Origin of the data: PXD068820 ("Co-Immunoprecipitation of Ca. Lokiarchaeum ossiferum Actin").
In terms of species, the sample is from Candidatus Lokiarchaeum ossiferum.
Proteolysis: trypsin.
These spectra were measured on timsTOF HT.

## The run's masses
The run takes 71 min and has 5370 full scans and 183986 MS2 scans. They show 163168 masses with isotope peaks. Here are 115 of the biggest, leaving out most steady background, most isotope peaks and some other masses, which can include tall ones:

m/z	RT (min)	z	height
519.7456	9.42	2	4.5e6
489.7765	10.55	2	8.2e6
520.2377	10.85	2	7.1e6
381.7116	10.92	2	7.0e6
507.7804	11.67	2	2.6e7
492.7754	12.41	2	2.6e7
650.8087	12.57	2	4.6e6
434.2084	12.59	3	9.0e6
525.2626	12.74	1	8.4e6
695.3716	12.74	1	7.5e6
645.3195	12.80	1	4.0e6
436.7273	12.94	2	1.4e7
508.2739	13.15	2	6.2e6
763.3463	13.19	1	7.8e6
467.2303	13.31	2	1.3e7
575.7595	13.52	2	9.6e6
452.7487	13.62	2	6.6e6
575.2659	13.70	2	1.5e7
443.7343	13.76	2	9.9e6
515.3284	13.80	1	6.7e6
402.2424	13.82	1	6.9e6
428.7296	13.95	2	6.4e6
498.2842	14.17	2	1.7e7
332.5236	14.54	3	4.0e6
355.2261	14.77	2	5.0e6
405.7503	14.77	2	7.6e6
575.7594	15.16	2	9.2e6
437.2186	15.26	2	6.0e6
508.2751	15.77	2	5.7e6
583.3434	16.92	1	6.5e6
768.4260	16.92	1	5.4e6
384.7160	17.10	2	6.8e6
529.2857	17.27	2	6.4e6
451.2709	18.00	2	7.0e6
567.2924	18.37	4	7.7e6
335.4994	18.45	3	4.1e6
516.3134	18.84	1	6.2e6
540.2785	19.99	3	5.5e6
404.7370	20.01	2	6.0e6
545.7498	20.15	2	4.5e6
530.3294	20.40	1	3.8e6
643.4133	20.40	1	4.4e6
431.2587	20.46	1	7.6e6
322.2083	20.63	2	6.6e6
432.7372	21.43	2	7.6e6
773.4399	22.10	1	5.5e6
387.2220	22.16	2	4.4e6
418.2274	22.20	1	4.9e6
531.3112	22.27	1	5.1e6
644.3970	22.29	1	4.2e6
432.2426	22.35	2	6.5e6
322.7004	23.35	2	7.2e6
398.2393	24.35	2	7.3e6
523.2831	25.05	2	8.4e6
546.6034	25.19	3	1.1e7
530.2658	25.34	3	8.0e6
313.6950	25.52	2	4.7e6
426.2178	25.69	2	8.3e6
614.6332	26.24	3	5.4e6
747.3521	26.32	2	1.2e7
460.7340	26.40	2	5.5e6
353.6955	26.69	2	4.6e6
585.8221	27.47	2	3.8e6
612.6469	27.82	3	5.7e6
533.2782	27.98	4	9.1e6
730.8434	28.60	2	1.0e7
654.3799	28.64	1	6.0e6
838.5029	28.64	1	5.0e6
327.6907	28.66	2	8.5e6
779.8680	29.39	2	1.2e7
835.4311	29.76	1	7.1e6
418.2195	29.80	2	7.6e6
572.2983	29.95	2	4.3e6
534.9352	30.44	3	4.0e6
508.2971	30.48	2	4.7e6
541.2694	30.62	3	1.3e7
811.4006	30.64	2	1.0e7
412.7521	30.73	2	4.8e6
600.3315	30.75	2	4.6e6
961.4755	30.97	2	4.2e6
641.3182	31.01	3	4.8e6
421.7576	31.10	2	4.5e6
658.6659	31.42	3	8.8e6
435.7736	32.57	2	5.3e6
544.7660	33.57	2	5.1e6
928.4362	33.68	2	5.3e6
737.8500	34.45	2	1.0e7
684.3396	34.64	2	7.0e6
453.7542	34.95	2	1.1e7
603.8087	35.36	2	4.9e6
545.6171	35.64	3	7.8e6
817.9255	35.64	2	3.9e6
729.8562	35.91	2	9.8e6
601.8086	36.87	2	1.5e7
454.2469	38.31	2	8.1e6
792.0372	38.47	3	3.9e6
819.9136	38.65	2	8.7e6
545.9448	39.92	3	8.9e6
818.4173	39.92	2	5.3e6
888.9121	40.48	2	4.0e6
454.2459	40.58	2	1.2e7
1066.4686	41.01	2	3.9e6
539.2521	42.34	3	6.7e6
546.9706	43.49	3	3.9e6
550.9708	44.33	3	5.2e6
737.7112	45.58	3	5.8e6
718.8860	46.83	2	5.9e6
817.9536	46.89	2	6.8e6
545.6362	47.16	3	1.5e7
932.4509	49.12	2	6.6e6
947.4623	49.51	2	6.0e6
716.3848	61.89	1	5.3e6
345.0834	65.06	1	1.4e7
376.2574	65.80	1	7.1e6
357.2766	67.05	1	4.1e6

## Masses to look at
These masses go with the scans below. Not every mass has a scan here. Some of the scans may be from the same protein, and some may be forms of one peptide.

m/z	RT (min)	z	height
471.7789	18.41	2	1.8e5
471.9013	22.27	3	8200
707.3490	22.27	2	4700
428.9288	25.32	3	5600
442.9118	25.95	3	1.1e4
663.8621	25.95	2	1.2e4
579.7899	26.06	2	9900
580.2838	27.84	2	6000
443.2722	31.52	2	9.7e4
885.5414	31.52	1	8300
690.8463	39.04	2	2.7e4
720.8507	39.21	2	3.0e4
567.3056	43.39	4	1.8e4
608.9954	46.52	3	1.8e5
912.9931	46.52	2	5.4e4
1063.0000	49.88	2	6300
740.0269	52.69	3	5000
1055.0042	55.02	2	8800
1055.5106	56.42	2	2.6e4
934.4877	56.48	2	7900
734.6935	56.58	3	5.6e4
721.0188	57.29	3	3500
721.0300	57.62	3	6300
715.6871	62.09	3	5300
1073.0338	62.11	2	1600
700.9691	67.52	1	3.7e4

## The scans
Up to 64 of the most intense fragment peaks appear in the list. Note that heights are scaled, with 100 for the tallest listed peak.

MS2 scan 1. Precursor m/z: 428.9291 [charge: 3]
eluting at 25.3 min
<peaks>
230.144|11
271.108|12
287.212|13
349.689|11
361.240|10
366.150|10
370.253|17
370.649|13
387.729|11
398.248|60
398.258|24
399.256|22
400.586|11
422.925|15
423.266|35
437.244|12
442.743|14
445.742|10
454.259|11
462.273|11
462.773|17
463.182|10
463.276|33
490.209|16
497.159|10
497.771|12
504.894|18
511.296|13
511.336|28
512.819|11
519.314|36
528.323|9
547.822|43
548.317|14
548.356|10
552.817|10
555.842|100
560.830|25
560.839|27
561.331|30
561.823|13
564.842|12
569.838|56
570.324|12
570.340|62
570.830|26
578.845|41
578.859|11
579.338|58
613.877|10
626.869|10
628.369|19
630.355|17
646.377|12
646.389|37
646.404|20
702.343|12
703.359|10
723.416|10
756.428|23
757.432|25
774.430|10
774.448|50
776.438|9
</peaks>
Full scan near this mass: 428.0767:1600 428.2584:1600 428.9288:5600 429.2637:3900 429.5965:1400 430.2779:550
Interpretation: RLQIQERLTK, probability 99%
Assigned peaks: 570.340 b9(2+) iso1, 398.248 b3, 569.838 b9(2+), 774.448 y6, 646.389 y5, 519.314 b8(2+), 561.331 b9-17(2+), 511.336 b4, 560.830 b9-18(2+), 462.773 b7(2+), 370.253 a3, 422.925 precursor-18(3+), 564.842 y9(2+), 387.729 y6(2+), 454.259 b7-17(2+), 361.240 y3

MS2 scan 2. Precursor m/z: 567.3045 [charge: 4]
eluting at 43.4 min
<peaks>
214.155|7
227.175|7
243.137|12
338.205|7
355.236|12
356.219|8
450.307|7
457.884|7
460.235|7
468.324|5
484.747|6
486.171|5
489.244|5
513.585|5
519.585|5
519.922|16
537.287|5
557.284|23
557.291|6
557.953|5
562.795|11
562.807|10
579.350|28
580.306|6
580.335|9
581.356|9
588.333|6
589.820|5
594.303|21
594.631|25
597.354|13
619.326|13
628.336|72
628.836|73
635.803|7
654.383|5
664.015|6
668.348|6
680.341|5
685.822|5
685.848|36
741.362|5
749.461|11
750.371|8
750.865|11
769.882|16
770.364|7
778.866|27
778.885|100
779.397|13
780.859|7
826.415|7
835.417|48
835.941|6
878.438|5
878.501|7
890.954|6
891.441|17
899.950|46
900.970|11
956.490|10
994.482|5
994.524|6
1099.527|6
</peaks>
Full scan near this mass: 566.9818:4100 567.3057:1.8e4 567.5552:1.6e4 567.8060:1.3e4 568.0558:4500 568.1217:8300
Interpretation: QLLIELGEDPDREGLKDTPK, probability 90%
Assigned peaks: 778.885 y14(2+), 628.836 y11(2+) iso1, 628.336 y11(2+), 835.417 y15(2+), 899.950 y16(2+), 685.848 y12(2+), 579.350 b5-18, 557.284 y15(3+), 891.441 y16-17(2+), 769.882 y14-18(2+), 619.326 y11-18(2+), 597.354 b5, 355.236 b3, 749.461 b7-18, 562.807 precursor-18(4+), 956.490 y17(2+), 580.335 b5-17, 356.219 int LIE, 750.371 y13(2+), 770.364 y14-17(2+), 338.205 b3-17, 878.501 b8-18, 460.235 y4, 826.415 y15-18(2+), 450.307 b4-18, 214.155 a2, 227.175 int LL, 994.524 b9-17, 588.333 y5, 890.954 y16-18(2+), 519.585 y14(3+), 468.324 b4, 741.362 y13-18(2+)

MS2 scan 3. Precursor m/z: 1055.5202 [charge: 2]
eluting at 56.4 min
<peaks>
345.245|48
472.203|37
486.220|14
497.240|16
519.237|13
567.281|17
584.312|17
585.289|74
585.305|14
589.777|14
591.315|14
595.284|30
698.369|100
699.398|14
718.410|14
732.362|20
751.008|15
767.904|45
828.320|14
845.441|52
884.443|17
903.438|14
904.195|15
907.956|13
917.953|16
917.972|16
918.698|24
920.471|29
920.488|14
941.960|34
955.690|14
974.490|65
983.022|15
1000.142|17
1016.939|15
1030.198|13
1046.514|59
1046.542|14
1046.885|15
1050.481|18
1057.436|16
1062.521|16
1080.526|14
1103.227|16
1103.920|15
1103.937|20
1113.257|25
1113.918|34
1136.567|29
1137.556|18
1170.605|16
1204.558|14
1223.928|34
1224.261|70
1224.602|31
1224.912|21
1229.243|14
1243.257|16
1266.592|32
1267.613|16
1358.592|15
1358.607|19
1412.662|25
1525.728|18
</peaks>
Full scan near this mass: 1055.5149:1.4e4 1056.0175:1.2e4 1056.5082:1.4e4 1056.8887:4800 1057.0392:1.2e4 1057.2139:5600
Interpretation: EVIN(+0.98)GALFESESDEMIVVK, probability 55% or none of these, probability 45%
Assigned peaks: 698.369 b7, 585.289 b6, 974.490 b9, 1046.514 precursor-18(2+), 845.441 b8, 345.245 y3, 1136.567 y10, 920.471 y8, 1412.662 y12, 1525.728 y13, 567.281 b6-18, 903.438 y8-17, 718.410 y6

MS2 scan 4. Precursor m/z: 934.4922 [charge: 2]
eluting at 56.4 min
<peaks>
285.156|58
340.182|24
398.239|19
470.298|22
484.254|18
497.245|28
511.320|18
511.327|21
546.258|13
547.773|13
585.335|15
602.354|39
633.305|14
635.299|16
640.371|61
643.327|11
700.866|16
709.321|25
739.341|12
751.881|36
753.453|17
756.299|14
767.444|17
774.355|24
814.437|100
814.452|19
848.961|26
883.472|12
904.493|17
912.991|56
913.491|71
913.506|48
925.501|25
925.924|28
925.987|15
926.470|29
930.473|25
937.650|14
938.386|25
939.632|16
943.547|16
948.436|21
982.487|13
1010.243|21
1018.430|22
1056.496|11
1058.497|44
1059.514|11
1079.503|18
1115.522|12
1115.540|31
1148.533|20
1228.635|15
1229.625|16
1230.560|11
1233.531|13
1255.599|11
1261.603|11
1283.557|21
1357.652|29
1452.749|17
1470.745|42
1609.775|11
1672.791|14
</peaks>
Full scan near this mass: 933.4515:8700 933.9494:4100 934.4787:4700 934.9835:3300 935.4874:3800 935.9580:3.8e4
Interpretation: (+43.01)-QLLIELGEDPDREGLK, probability 90%
Assigned peaks: 814.437 y7, 640.371 b5, 285.156 b2, 1058.497 y9, 1470.745 y13, 602.354 y5, 1115.540 y10, 1357.652 y12, 848.961 y15(2+), 925.501 precursor-18(2+), 511.327 b4, 398.239 b3, 753.453 b6, 1452.749 y13-18, 925.987 precursor-17(2+), 585.335 y5-17, 1228.635 y11

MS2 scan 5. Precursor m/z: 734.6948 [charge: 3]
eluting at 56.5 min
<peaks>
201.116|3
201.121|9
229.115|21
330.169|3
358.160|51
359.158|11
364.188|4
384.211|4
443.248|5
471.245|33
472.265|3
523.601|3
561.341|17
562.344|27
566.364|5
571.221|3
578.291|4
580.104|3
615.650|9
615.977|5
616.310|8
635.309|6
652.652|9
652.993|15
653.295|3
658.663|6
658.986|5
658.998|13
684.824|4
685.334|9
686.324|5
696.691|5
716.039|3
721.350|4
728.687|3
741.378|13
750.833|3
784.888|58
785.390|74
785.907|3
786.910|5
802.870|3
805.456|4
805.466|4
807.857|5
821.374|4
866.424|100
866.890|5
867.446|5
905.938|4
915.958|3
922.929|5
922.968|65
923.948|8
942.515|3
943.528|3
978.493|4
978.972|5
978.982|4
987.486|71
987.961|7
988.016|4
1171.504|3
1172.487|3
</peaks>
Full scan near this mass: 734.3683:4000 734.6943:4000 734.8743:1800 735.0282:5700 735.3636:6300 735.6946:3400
Interpretation: DIELYSLC(+57.02)EHHMLPFIGK, probability 99%
Assigned peaks: 866.424 y14(2+), 785.390 y13(2+) iso1, 987.486 y16(2+), 922.968 y15(2+), 784.888 y13(2+), 358.160 b3, 471.245 b4, 229.115 b2, 561.341 y5, 658.998 y16(3+) iso1, 741.378 y12(2+), 201.121 a2, 658.663 y16(3+), 443.248 a4, 978.972 y16-17(2+), 821.374 b13(2+), 684.824 y11(2+), 364.188 int LYS, 978.493 y16-18(2+), 721.350 b6, 805.466 y7, 942.515 y8, 330.169 a3, 728.687 precursor-18(3+)

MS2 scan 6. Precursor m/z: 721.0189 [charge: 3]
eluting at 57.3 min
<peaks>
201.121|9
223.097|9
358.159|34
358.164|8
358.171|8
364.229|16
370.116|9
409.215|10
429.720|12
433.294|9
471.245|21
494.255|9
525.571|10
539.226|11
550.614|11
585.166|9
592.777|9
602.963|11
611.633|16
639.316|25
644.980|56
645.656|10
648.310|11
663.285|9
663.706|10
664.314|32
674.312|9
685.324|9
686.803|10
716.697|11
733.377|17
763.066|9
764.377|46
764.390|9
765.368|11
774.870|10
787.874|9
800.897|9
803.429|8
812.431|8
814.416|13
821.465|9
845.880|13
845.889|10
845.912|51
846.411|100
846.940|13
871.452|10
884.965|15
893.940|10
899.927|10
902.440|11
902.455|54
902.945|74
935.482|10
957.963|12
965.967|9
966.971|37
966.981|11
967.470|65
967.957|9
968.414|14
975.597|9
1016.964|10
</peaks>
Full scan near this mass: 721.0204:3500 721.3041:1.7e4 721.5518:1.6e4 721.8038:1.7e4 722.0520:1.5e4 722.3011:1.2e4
Relative to scan 5, the neutral mass is about 41.03 Da lighter. Shared peaks include that scan's b3 and b4. Shifted by that mass, divided by the ion's charge: that scan's y11(2+) to 664.314, y13(2+) to 764.377, y14(2+) to 845.912, y15(2+) to 902.455, y16(2+) to 966.971.
Interpretation: DIELYSLCEHHM(+15.99)LPFIGK, probability 80% or DIELYSLCEHHMLP(+15.99)FIGK, probability 5% or none of these, probability 15%
Assigned peaks under the best match: 846.411 y14(2+) iso1, 967.470 y16(2+) iso1, 644.980 y16(3+), 902.455 y15(2+), 845.912 y14(2+), 764.377 y13(2+), 966.971 y16(2+), 358.159 b3, 664.314 y11(2+), 471.245 b4, 957.963 y16-18(2+), 893.940 y15-17(2+), 201.121 a2, 821.465 y7, 370.116 int CEH

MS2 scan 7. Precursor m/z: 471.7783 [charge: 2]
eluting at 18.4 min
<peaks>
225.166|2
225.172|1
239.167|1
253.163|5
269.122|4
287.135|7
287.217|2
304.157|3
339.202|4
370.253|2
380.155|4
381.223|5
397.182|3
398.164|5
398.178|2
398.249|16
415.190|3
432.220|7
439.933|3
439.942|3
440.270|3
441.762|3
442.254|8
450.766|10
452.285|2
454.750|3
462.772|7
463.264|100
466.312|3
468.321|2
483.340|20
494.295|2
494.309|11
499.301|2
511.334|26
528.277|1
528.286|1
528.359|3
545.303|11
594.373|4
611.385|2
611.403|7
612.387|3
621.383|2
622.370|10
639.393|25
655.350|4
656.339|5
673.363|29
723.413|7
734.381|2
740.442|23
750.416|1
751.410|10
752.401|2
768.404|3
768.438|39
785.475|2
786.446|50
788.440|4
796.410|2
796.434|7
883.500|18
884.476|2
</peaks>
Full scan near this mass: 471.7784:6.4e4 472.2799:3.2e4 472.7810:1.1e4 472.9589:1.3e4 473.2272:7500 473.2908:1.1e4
Against scan 1, this peptide measures about 342.22 Da lighter. Recurring here: scan 1's b3 and b4. Shifted by that mass: scan 1's y6 to 432.220 (y3 here).
Interpretation: RLQIQER, probability 99%
Assigned peaks: 463.264 precursor-17(2+), 786.446 y6, 768.438 b6, 673.363 y5, 511.334 b4, 639.393 b5, 740.442 a6, 483.340 a4, 398.249 b3, 545.303 y4, 494.309 b4-17, 751.410 b6-17, 622.370 b5-17, 611.403 a5, 432.220 y3, 462.772 precursor-18(2+), 287.135 y2-17, 656.339 y5-17, 381.223 b3-17, 253.163 b2-17, 655.350 y5-18, 415.190 y3-17, 370.253 a3, 621.383 b5-18, 528.277 y4-17

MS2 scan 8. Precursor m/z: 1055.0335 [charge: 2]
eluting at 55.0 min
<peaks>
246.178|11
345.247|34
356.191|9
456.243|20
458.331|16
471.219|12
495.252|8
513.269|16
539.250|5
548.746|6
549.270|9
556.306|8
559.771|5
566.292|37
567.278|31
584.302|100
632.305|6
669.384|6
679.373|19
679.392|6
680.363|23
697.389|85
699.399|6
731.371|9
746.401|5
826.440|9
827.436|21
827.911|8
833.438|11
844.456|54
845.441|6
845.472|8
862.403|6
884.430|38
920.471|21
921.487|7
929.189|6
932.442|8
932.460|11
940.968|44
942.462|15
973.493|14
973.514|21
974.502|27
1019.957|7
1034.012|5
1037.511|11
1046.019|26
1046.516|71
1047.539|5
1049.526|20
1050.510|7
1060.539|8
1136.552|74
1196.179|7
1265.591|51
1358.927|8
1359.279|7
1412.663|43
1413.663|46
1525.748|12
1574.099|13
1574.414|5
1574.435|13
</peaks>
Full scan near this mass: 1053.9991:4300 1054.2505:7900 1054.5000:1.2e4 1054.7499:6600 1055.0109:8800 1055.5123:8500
Interpretation: EVINGALFESESDEMIVVK, probability 99%
Assigned peaks: 584.302 b6, 697.389 b7, 1136.552 y10, 1046.516 precursor-17(2+), 844.456 b8, 1265.591 y11, 1413.663 y12 iso1, 940.968 y17(2+), 1412.663 y12, 884.430 y16(2+), 566.292 b6-18, 345.247 y3, 567.278 b6-17, 1046.019 precursor-18(2+), 680.363 b7-17, 920.471 y8, 827.436 b8-17, 1049.526 y9, 456.243 b4, 679.373 b7-18, 458.331 y4, 513.269 b5, 973.493 b9, 1525.748 y13, 932.460 y17-17(2+), 246.178 y2, 833.438 y7, 826.440 b8-18, 356.191 int INGA, 495.252 b5-18, 556.306 a6, 1060.539 b10, 559.771 y10-18(2+)

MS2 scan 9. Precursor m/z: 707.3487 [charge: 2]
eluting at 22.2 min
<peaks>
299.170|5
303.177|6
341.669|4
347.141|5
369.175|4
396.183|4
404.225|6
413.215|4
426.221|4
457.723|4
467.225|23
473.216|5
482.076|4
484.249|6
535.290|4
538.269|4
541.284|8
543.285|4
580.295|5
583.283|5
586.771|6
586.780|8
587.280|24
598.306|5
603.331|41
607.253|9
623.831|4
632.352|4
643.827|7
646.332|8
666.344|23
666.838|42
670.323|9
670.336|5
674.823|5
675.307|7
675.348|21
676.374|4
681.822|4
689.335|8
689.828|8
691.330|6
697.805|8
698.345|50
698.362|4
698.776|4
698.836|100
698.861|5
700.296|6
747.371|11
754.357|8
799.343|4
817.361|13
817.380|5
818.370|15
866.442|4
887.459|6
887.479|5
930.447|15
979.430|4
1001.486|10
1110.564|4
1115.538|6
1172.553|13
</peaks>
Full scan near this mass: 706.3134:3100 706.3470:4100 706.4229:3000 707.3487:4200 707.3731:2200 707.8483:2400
Interpretation: QIGNAIM(+15.99)EHTGAR, probability 99%
Assigned peaks: 698.836 precursor-17(2+), 698.345 precursor-18(2+), 467.225 b5-17, 675.348 precursor-64(2+), 930.447 y8, 1172.553 y11, 817.361 y7, 1001.486 y9, 670.323 y6, 541.284 y5, 586.780 y11(2+), 404.225 y4, 303.177 y3, 1115.538 y10, 484.249 b5, 299.170 b3, 396.183 b4-17, 799.343 y7-18, 413.215 b4

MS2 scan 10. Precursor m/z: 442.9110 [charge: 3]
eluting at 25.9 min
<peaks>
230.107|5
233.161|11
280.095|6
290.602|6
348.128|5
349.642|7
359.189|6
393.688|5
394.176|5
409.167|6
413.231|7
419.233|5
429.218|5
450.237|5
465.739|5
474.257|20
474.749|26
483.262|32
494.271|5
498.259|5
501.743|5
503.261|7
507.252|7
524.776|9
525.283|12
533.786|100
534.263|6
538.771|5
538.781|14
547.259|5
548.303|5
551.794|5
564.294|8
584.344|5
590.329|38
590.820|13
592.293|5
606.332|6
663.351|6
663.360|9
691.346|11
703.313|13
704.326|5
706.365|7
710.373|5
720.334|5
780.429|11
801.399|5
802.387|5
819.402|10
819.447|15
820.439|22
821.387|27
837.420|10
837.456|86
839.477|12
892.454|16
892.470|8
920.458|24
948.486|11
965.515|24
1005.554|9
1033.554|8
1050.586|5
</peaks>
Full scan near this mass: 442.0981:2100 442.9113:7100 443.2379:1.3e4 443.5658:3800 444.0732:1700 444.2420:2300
Interpretation: FLTQGYRQSVK, probability 99%
Assigned peaks: 533.786 y9(2+), 837.456 y7, 590.329 y10(2+), 483.262 y8(2+), 474.749 y8-17(2+), 965.515 y8, 820.439 y7-17, 474.257 y8-18(2+), 819.447 y7-18, 780.429 y6, 948.486 y8-17, 524.776 y9-18(2+), 419.233 y7(2+)

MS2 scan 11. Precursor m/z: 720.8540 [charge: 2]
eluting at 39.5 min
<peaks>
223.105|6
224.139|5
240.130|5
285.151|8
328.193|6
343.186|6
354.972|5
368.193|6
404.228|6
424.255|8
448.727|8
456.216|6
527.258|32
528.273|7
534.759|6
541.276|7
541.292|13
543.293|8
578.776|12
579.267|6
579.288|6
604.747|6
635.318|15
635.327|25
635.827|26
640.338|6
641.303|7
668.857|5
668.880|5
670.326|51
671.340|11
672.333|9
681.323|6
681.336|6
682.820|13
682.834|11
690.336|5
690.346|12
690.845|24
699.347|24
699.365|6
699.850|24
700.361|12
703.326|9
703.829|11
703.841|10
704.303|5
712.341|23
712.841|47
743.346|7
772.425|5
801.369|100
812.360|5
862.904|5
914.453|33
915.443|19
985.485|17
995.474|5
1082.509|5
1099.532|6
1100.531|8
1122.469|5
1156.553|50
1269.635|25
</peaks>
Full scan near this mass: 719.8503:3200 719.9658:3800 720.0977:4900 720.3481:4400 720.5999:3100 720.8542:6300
Against scan 9, this peptide measures about 27.01 Da heavier. The peaks in common include that scan's y4, y5 and y6.
Interpretation: (+43.01)-QIGNAIMEHTGAR, probability 90%
Assigned peaks: 801.369 y7, 670.326 y6, 1156.553 y11, 914.453 y8, 527.258 b5, 1269.635 y12, 712.341 precursor-17(2+), 985.485 y9, 635.318 y12(2+), 541.292 y5, 578.776 y11(2+), 285.151 b2, 448.727 y8-18(2+), 404.228 y4, 456.216 b4, 640.338 b6, 1099.532 y10, 1082.509 y10-17

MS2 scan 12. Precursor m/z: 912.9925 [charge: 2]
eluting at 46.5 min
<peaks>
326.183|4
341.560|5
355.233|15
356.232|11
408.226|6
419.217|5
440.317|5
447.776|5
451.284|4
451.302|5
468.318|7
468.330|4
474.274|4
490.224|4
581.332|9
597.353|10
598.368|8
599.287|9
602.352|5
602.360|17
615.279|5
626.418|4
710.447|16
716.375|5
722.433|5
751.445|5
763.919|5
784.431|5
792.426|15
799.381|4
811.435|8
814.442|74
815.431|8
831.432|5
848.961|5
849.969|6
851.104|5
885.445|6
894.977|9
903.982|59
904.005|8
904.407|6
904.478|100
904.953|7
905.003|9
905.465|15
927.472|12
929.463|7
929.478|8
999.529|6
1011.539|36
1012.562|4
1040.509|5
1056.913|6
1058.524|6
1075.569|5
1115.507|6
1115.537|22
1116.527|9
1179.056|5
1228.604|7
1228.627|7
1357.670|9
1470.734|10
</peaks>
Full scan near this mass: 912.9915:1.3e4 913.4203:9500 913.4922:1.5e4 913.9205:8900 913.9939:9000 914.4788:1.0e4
Relative to scan 4, this peptide measures about 43.00 Da lighter. Shared peaks include that scan's y5, y7, y10, y11, y12, y13 and y15(2+). Shifted by that mass: that scan's b3 to 355.233, b4 to 468.318, b6 to 710.447.
Interpretation: QLLIELGEDPDREGLK, probability 99%
Assigned peaks: 904.478 precursor-17(2+), 814.442 y7, 903.982 precursor-18(2+), 1011.539 b9, 1115.537 y10, 602.360 y5, 710.447 b6, 355.233 b3, 792.426 y14(2+), 1470.734 y13, 597.353 b5, 1357.670 y12, 929.463 y8, 468.318 b4, 1228.627 y11, 1058.524 y9, 848.961 y15(2+), 831.432 b15-17(2+), 1040.509 y9-18, 451.284 b4-17

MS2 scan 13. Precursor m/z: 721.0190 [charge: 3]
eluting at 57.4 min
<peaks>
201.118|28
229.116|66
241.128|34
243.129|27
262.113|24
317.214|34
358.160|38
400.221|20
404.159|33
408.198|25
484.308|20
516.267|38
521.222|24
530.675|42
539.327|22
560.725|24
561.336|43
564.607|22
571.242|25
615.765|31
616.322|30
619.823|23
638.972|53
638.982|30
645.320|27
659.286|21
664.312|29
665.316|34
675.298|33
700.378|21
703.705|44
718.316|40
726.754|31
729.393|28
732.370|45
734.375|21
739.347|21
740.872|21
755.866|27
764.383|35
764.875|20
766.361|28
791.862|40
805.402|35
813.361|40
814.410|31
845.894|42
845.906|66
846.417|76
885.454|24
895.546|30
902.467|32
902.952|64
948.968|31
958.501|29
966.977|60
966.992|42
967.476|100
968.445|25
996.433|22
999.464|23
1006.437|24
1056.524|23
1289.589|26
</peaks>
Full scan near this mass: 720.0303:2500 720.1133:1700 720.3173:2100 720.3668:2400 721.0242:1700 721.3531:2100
Relative to scan 5, the neutral mass is about 41.03 Da lighter. The peaks in common include scan 5's b2, b3 and y5. Moved by the same mass, divided by the ion's charge: that scan's y11(2+) to 664.312, y13(2+) to 764.383, y14(2+) to 845.906, y15(2+) to 902.467, y16(2+) to 966.977.
Interpretation: DIELYSLCEHHM(+15.99)LPFIGK, probability 85% or none of these, probability 15%
Assigned peaks: 967.476 y16(2+) iso1, 845.906 y14(2+), 229.116 b2, 966.977 y16(2+), 732.370 y13-64(2+), 561.336 y5, 791.862 b13-18(2+), 358.160 b3, 764.383 y13(2+), 317.214 y3, 902.467 y15(2+), 664.312 y11(2+), 958.501 y8, 755.866 y13-17(2+)

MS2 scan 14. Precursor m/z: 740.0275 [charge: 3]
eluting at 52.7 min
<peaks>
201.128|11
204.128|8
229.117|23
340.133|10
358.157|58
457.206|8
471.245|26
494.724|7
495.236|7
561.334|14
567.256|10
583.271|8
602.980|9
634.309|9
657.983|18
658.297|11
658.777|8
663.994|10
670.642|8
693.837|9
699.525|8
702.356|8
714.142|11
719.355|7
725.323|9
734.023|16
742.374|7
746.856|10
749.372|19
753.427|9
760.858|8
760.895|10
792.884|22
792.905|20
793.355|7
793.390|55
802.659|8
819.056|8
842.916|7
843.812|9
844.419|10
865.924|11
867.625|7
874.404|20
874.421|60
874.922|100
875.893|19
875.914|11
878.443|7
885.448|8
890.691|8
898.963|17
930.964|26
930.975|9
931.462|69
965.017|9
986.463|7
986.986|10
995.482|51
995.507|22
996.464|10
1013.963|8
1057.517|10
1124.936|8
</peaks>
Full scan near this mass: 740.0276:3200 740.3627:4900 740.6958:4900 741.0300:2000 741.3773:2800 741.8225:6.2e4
Relative to scan 13, this peptide measures about 57.03 Da heavier. Shared peaks include that scan's b2, b3 and y5. Shifted by that mass, divided by the ion's charge: scan 13's y13(2+) to 792.884, y14(2+) to 874.421, y15(2+) to 930.964, y16(2+) to 995.482.
Interpretation: DIELYSLC(+57.02)EHHM(+15.99)LPFIGK, probability 90%
Assigned peaks: 874.922 y14(2+) iso1, 874.421 y14(2+), 358.157 b3, 995.482 y16(2+), 930.964 y15(2+), 471.245 b4, 229.117 b2, 792.884 y13(2+), 749.372 y12(2+), 898.963 y15-64(2+), 734.023 precursor-18(3+), 561.334 y5, 986.986 y16-17(2+), 663.994 y16(3+), 634.309 b5, 986.463 y16-18(2+), 495.236 int HM(+15.99)LP

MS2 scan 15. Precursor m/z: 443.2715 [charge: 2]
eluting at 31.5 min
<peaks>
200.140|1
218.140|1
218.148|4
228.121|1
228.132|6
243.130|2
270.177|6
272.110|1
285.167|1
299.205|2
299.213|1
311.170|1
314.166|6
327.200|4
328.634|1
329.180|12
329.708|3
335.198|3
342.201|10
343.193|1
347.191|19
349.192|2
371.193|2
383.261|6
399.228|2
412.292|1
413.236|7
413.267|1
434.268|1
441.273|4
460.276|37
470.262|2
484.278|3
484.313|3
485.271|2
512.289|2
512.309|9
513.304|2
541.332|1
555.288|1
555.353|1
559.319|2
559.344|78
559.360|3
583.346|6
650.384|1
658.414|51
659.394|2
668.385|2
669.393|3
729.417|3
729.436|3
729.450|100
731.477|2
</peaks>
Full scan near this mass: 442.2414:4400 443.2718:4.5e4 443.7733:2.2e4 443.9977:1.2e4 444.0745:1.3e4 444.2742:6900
Interpretation: GVAVVIEAK, probability 99%
Assigned peaks: 729.450 y7, 559.344 y5, 658.414 y6, 460.276 y4, 347.191 y3, 329.180 y3-18, 342.201 int VIE, 413.236 int VIEA, 228.132 b3, 383.261 int AVVI, 270.177 int VAV, 327.200 b4, 218.148 y2, 329.708 y6(2+), 299.205 a4, 668.385 b7, 243.130 int IE, 541.332 y5-18, 200.140 a3, 650.384 b7-18, 434.268 precursor-18(2+)

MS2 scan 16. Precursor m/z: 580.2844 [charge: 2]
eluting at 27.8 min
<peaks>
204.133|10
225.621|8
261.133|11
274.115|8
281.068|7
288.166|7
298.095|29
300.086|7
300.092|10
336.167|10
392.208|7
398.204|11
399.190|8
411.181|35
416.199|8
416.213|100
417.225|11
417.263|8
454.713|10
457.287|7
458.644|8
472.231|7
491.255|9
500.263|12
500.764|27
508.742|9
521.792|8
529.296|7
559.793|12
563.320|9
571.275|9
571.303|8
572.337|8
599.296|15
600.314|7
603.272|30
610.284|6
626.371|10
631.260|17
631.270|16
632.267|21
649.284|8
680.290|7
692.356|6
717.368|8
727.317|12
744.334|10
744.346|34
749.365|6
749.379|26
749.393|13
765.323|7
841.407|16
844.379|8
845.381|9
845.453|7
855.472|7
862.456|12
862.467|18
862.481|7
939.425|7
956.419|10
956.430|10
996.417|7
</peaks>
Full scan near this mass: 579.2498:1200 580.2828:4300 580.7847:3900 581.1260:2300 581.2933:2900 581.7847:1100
Interpretation: C(+57.02)HLGYIPN(+0.98)GK, probability 95%
Assigned peaks: 416.213 y4, 411.181 b3, 744.346 b6, 603.272 a5, 298.095 b2, 749.379 y7, 862.467 y8, 841.407 b7, 631.270 b5, 500.263 y9(2+), 398.204 y4-18, 204.133 y2, 956.430 b8, 571.275 precursor-18(2+), 399.190 y4-17, 996.417 b9-17, 845.453 y8-17, 529.296 y5, 692.356 y6

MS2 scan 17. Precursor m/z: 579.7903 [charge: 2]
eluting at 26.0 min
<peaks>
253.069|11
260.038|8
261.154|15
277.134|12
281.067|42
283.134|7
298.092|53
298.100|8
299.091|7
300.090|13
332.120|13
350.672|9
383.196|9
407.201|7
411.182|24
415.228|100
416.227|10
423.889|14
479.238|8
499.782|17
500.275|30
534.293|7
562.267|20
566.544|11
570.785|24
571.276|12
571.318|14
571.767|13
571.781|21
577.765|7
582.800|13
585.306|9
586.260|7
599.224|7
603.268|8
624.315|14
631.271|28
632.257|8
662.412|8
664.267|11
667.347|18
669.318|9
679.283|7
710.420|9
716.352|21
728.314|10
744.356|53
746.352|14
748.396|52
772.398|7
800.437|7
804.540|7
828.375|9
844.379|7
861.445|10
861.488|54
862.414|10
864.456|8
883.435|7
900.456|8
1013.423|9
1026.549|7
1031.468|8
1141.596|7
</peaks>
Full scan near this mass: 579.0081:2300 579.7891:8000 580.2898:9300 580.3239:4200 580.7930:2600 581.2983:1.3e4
Against scan 16, the neutral mass is about 0.99 Da lighter. The peaks in common include that scan's b2, b3, b5 and b6. Moved by the same mass, divided by the ion's charge: scan 16's y4 to 415.228, y7 to 748.396, y8 to 861.488, y9(2+) to 499.782.
Interpretation: C(+57.02)HLGYIPNGK, probability 99%
Assigned peaks: 415.228 y4, 861.488 y8, 744.356 b6, 748.396 y7, 631.271 b5, 570.785 precursor-18(2+), 411.182 b3, 499.782 y9(2+), 571.276 precursor-17(2+), 298.100 b2

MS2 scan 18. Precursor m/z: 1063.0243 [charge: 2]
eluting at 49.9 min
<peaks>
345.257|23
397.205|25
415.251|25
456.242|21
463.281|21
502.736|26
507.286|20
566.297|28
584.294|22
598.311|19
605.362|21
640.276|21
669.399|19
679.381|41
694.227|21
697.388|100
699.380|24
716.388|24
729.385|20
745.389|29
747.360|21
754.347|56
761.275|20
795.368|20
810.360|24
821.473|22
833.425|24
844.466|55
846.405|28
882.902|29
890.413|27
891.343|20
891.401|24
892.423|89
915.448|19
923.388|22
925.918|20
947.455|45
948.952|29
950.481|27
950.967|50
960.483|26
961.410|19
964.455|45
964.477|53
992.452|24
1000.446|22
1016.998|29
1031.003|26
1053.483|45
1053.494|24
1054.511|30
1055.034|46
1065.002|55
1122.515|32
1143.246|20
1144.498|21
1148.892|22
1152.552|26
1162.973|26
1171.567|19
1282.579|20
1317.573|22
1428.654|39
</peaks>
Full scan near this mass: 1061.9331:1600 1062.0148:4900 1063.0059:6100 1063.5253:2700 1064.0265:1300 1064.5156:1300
Relative to scan 8, this peptide measures about 15.98 Da heavier. The peaks in common include that scan's b4, b6, b7 and b8. Shifted by that mass, divided by the ion's charge: scan 8's y10 to 1152.552, y12 to 1428.654, y16(2+) to 892.423, y17(2+) to 948.952.
Interpretation: EVINGALFESESDEM(+15.99)IVVK, probability 90%
Assigned peaks: 697.388 b7, 892.423 y16(2+), 844.466 b8, 679.381 b7-18, 1428.654 y12, 1054.511 precursor-17(2+), 948.952 y17(2+), 566.297 b6-18, 1152.552 y10, 716.388 y6-18, 584.294 b6, 456.242 b4, 605.362 y5, 1171.567 b11-18

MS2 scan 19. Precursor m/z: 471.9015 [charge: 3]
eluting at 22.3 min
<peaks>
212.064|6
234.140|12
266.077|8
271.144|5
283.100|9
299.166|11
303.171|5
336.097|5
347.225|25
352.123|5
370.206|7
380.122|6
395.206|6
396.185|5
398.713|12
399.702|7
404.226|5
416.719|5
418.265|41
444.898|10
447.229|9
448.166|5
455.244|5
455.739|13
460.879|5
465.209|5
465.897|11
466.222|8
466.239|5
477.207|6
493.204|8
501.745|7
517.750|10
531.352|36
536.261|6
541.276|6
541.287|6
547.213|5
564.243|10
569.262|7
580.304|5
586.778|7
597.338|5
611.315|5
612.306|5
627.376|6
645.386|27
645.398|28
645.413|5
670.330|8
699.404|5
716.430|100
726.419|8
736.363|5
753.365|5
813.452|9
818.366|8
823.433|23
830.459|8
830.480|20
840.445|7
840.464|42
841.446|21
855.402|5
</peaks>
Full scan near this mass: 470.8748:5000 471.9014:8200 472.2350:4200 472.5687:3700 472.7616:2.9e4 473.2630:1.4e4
The same neutral mass as scan 9, in a different charge state and at about the same time. The peaks in common include that scan's y4, y5, y6 and y11(2+).
Interpretation: QIGNAIM(+15.99)EHTGAR, probability 90%
Assigned peaks: 465.897 precursor-18(3+), 670.330 y6, 466.222 precursor-17(3+), 586.778 y11(2+), 395.206 b4-18, 541.287 y5, 404.226 y4, 580.304 b6-17, 396.185 b4-17, 753.365 y7-64, 466.239 b5-18, 855.402 b8-18, 597.338 b6, 271.144 y5(2+)
Another precursor seems to contribute: NNANLALSK/2 at m/z 472.76, with 418.265 y4, 531.352 y5, 645.398 y6, 716.430 y7, 830.480 y8

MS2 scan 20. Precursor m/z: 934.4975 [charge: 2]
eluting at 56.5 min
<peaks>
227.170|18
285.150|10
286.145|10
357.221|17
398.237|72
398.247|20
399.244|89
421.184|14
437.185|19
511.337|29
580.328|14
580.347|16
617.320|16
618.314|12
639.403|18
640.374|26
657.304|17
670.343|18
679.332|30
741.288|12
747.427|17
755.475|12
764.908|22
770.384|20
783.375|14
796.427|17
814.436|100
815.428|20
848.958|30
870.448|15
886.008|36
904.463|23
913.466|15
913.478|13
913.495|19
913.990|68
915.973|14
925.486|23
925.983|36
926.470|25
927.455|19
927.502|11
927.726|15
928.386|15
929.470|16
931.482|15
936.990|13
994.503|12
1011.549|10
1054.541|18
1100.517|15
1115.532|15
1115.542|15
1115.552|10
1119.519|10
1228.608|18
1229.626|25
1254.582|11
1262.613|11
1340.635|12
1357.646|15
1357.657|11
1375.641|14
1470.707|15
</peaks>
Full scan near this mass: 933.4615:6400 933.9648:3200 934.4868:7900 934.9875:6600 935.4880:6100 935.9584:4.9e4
Interpretation: (+43.01)-QLLIELGEDPDREGLK, probability 40% or none of these, probability 60%
Assigned peaks: 814.436 y7, 398.237 b3, 925.983 precursor-17(2+), 848.958 y15(2+), 679.332 y12(2+), 640.374 b5, 925.486 precursor-18(2+), 1054.541 b9, 1228.608 y11, 796.427 y7-18, 929.470 y8, 1115.532 y10, 1340.635 y12-17, 1357.657 y12

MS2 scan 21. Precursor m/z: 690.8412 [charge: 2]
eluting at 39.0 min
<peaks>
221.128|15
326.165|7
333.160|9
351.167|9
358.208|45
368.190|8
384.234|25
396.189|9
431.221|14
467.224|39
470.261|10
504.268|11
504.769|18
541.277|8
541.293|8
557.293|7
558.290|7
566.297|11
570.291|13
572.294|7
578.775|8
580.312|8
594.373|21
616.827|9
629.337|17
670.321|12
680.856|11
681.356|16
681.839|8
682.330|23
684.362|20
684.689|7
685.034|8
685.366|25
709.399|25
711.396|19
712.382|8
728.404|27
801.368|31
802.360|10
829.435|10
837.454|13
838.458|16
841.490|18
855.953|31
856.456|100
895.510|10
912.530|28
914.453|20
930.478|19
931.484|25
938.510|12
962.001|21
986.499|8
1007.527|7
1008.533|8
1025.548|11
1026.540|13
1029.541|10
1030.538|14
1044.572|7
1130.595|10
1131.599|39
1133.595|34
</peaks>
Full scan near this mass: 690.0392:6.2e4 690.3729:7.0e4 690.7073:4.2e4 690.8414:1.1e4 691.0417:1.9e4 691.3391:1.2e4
Compared with scan 11, the neutral mass is about 60.03 Da lighter. Recurring here: that scan's y6, y7, y8 and y11(2+). Moved by the same mass: that scan's b4 to 396.189, b5 to 467.224, b6 to 580.312.
Interpretation: (-17.03)-QIGNAIMEHTGAR, probability 99%
Assigned peaks: 467.224 b5, 801.368 y7, 682.330 precursor-17(2+), 914.453 y8, 670.321 y6, 396.189 b4, 681.839 precursor-18(2+), 541.277 y5, 580.312 b6, 578.775 y11(2+)
Another precursor seems to contribute: RINPLDQTSMALVRDPNK/3 at m/z 690.04, with 358.208 y3, 384.234 b3, 594.373 b5, 629.337 y5, 709.399 b6, 728.404 y6, 837.454 b7, 841.490 y7, 912.530 y8, 938.510 b8, 1130.595 y10

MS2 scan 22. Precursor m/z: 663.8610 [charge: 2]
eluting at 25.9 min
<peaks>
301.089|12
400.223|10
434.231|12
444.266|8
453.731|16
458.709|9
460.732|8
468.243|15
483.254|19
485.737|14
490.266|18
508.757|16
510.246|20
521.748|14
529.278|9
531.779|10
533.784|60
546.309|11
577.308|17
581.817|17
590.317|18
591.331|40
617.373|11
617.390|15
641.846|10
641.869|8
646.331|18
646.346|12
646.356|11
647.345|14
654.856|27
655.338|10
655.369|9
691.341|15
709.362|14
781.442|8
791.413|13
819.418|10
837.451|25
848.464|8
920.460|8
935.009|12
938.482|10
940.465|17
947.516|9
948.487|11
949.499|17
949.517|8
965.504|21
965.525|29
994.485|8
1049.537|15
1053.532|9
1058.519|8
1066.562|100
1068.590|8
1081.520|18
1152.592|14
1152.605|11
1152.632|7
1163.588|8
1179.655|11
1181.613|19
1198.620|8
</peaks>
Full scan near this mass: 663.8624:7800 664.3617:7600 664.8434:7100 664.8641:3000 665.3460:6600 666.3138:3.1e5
The same neutral mass as scan 10, in a different charge state and at about the same time. Shared peaks include scan 10's y7, y8, y8(2+), y9(2+) and y10(2+).
Interpretation: FLTQGYRQSVK, probability 98%
Assigned peaks: 1066.562 y9, 533.784 y9(2+), 965.525 y8, 654.856 precursor-18(2+), 837.451 y7, 483.254 y8(2+), 590.317 y10(2+), 490.266 b4, 581.817 y10-17(2+), 1049.537 y9-17, 948.487 y8-17, 1179.655 y10, 617.373 y5, 655.338 precursor-17(2+), 529.278 b5-18, 947.516 y8-18, 1163.588 b10-17

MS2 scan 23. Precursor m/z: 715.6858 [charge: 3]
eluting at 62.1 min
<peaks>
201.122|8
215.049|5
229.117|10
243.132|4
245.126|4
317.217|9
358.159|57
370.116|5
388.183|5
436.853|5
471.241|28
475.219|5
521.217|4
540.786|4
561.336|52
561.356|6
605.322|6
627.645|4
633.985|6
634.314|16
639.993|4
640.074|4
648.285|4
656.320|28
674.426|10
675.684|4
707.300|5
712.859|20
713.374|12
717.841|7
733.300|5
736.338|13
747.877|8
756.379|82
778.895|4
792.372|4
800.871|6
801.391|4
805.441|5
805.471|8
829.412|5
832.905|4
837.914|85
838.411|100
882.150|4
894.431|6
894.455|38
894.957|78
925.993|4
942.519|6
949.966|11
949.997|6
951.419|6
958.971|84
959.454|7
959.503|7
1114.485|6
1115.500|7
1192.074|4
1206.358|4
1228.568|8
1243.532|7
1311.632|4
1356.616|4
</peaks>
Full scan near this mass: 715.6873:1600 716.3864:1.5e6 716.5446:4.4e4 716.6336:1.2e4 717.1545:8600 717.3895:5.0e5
Relative to scan 5, this peptide measures about 57.03 Da lighter. Shared peaks include scan 5's b2, b3, b4, y5, y7 and y8. Moved by the same mass, divided by the ion's charge: that scan's y11(2+) to 656.320, y12(2+) to 712.859, y13(2+) to 756.379, y14(2+) to 837.914, y15(2+) to 894.455.
Interpretation: DIELYSLCEHHMLPFIGK, probability 99%
Assigned peaks: 838.411 y14(2+) iso1, 837.914 y14(2+), 958.971 y16(2+), 756.379 y13(2+), 894.957 y15(2+) iso1, 358.159 b3, 561.336 y5, 894.455 y15(2+), 656.320 y11(2+), 471.241 b4, 712.859 y12(2+), 634.314 b5, 949.966 y16-18(2+), 229.117 b2, 674.426 y6, 317.217 y3, 201.122 a2, 805.471 y7, 747.877 y13-17(2+), 942.519 y8, 829.412 y14-17(2+), 370.116 int CEH, 245.126 int PF, 1311.632 y11, 243.132 int IE

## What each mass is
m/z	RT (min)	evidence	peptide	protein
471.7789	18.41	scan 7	RLQIQER	folE
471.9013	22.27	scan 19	QIGNAIM(+15.99)EHTGAR	folE
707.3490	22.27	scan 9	QIGNAIM(+15.99)EHTGAR	folE
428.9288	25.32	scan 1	RLQIQERLTK	folE
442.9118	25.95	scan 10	FLTQGYRQSVK	folE
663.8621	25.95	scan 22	FLTQGYRQSVK	folE
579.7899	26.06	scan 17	C(+57.02)HLGYIPNGK	folE
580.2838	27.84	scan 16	C(+57.02)HLGYIPN(+0.98)GK	folE
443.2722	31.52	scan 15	GVAVVIEAK	folE
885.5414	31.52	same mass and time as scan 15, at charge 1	GVAVVIEAK	folE
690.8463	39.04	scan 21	(-17.03)-QIGNAIMEHTGAR	folE
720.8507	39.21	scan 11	(+43.01)-QIGNAIMEHTGAR	folE
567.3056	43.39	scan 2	QLLIELGEDPDREGLKDTPK	folE
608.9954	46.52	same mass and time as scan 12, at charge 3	QLLIELGEDPDREGLK	folE
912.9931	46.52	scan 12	QLLIELGEDPDREGLK	folE
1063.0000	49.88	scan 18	EVINGALFESESDEM(+15.99)IVVK	folE
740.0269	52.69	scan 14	DIELYSLC(+57.02)EHHM(+15.99)LPFIGK	folE
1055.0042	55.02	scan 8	EVINGALFESESDEMIVVK	folE
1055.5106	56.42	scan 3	EVIN(+0.98)GALFESESDEMIVVK (uncertain)	folE, if the peptide is right
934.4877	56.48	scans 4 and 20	(+43.01)-QLLIELGEDPDREGLK	folE
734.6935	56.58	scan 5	DIELYSLC(+57.02)EHHMLPFIGK	folE
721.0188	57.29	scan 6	DIELYSLCEHHM(+15.99)LPFIGK (site uncertain)	folE
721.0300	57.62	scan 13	DIELYSLCEHHM(+15.99)LPFIGK	folE
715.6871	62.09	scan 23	DIELYSLCEHHMLPFIGK	folE
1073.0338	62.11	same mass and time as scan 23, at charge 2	DIELYSLCEHHMLPFIGK	folE
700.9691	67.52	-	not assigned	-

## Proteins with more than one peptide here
- Scans 1, 2, 4, 5, 6, 7, 8, 9, 10, 11, 12, 13, 14, 15, 16, 17, 18, 19, 21, 22 and 23: 10 peptides of GTP cyclohydrolase 1 (folE, A0ABY6HWY0). These scans cover residues 7-26, 34-91 and 108-139 of its 180 residues. Scans 3 and 20 may belong here too.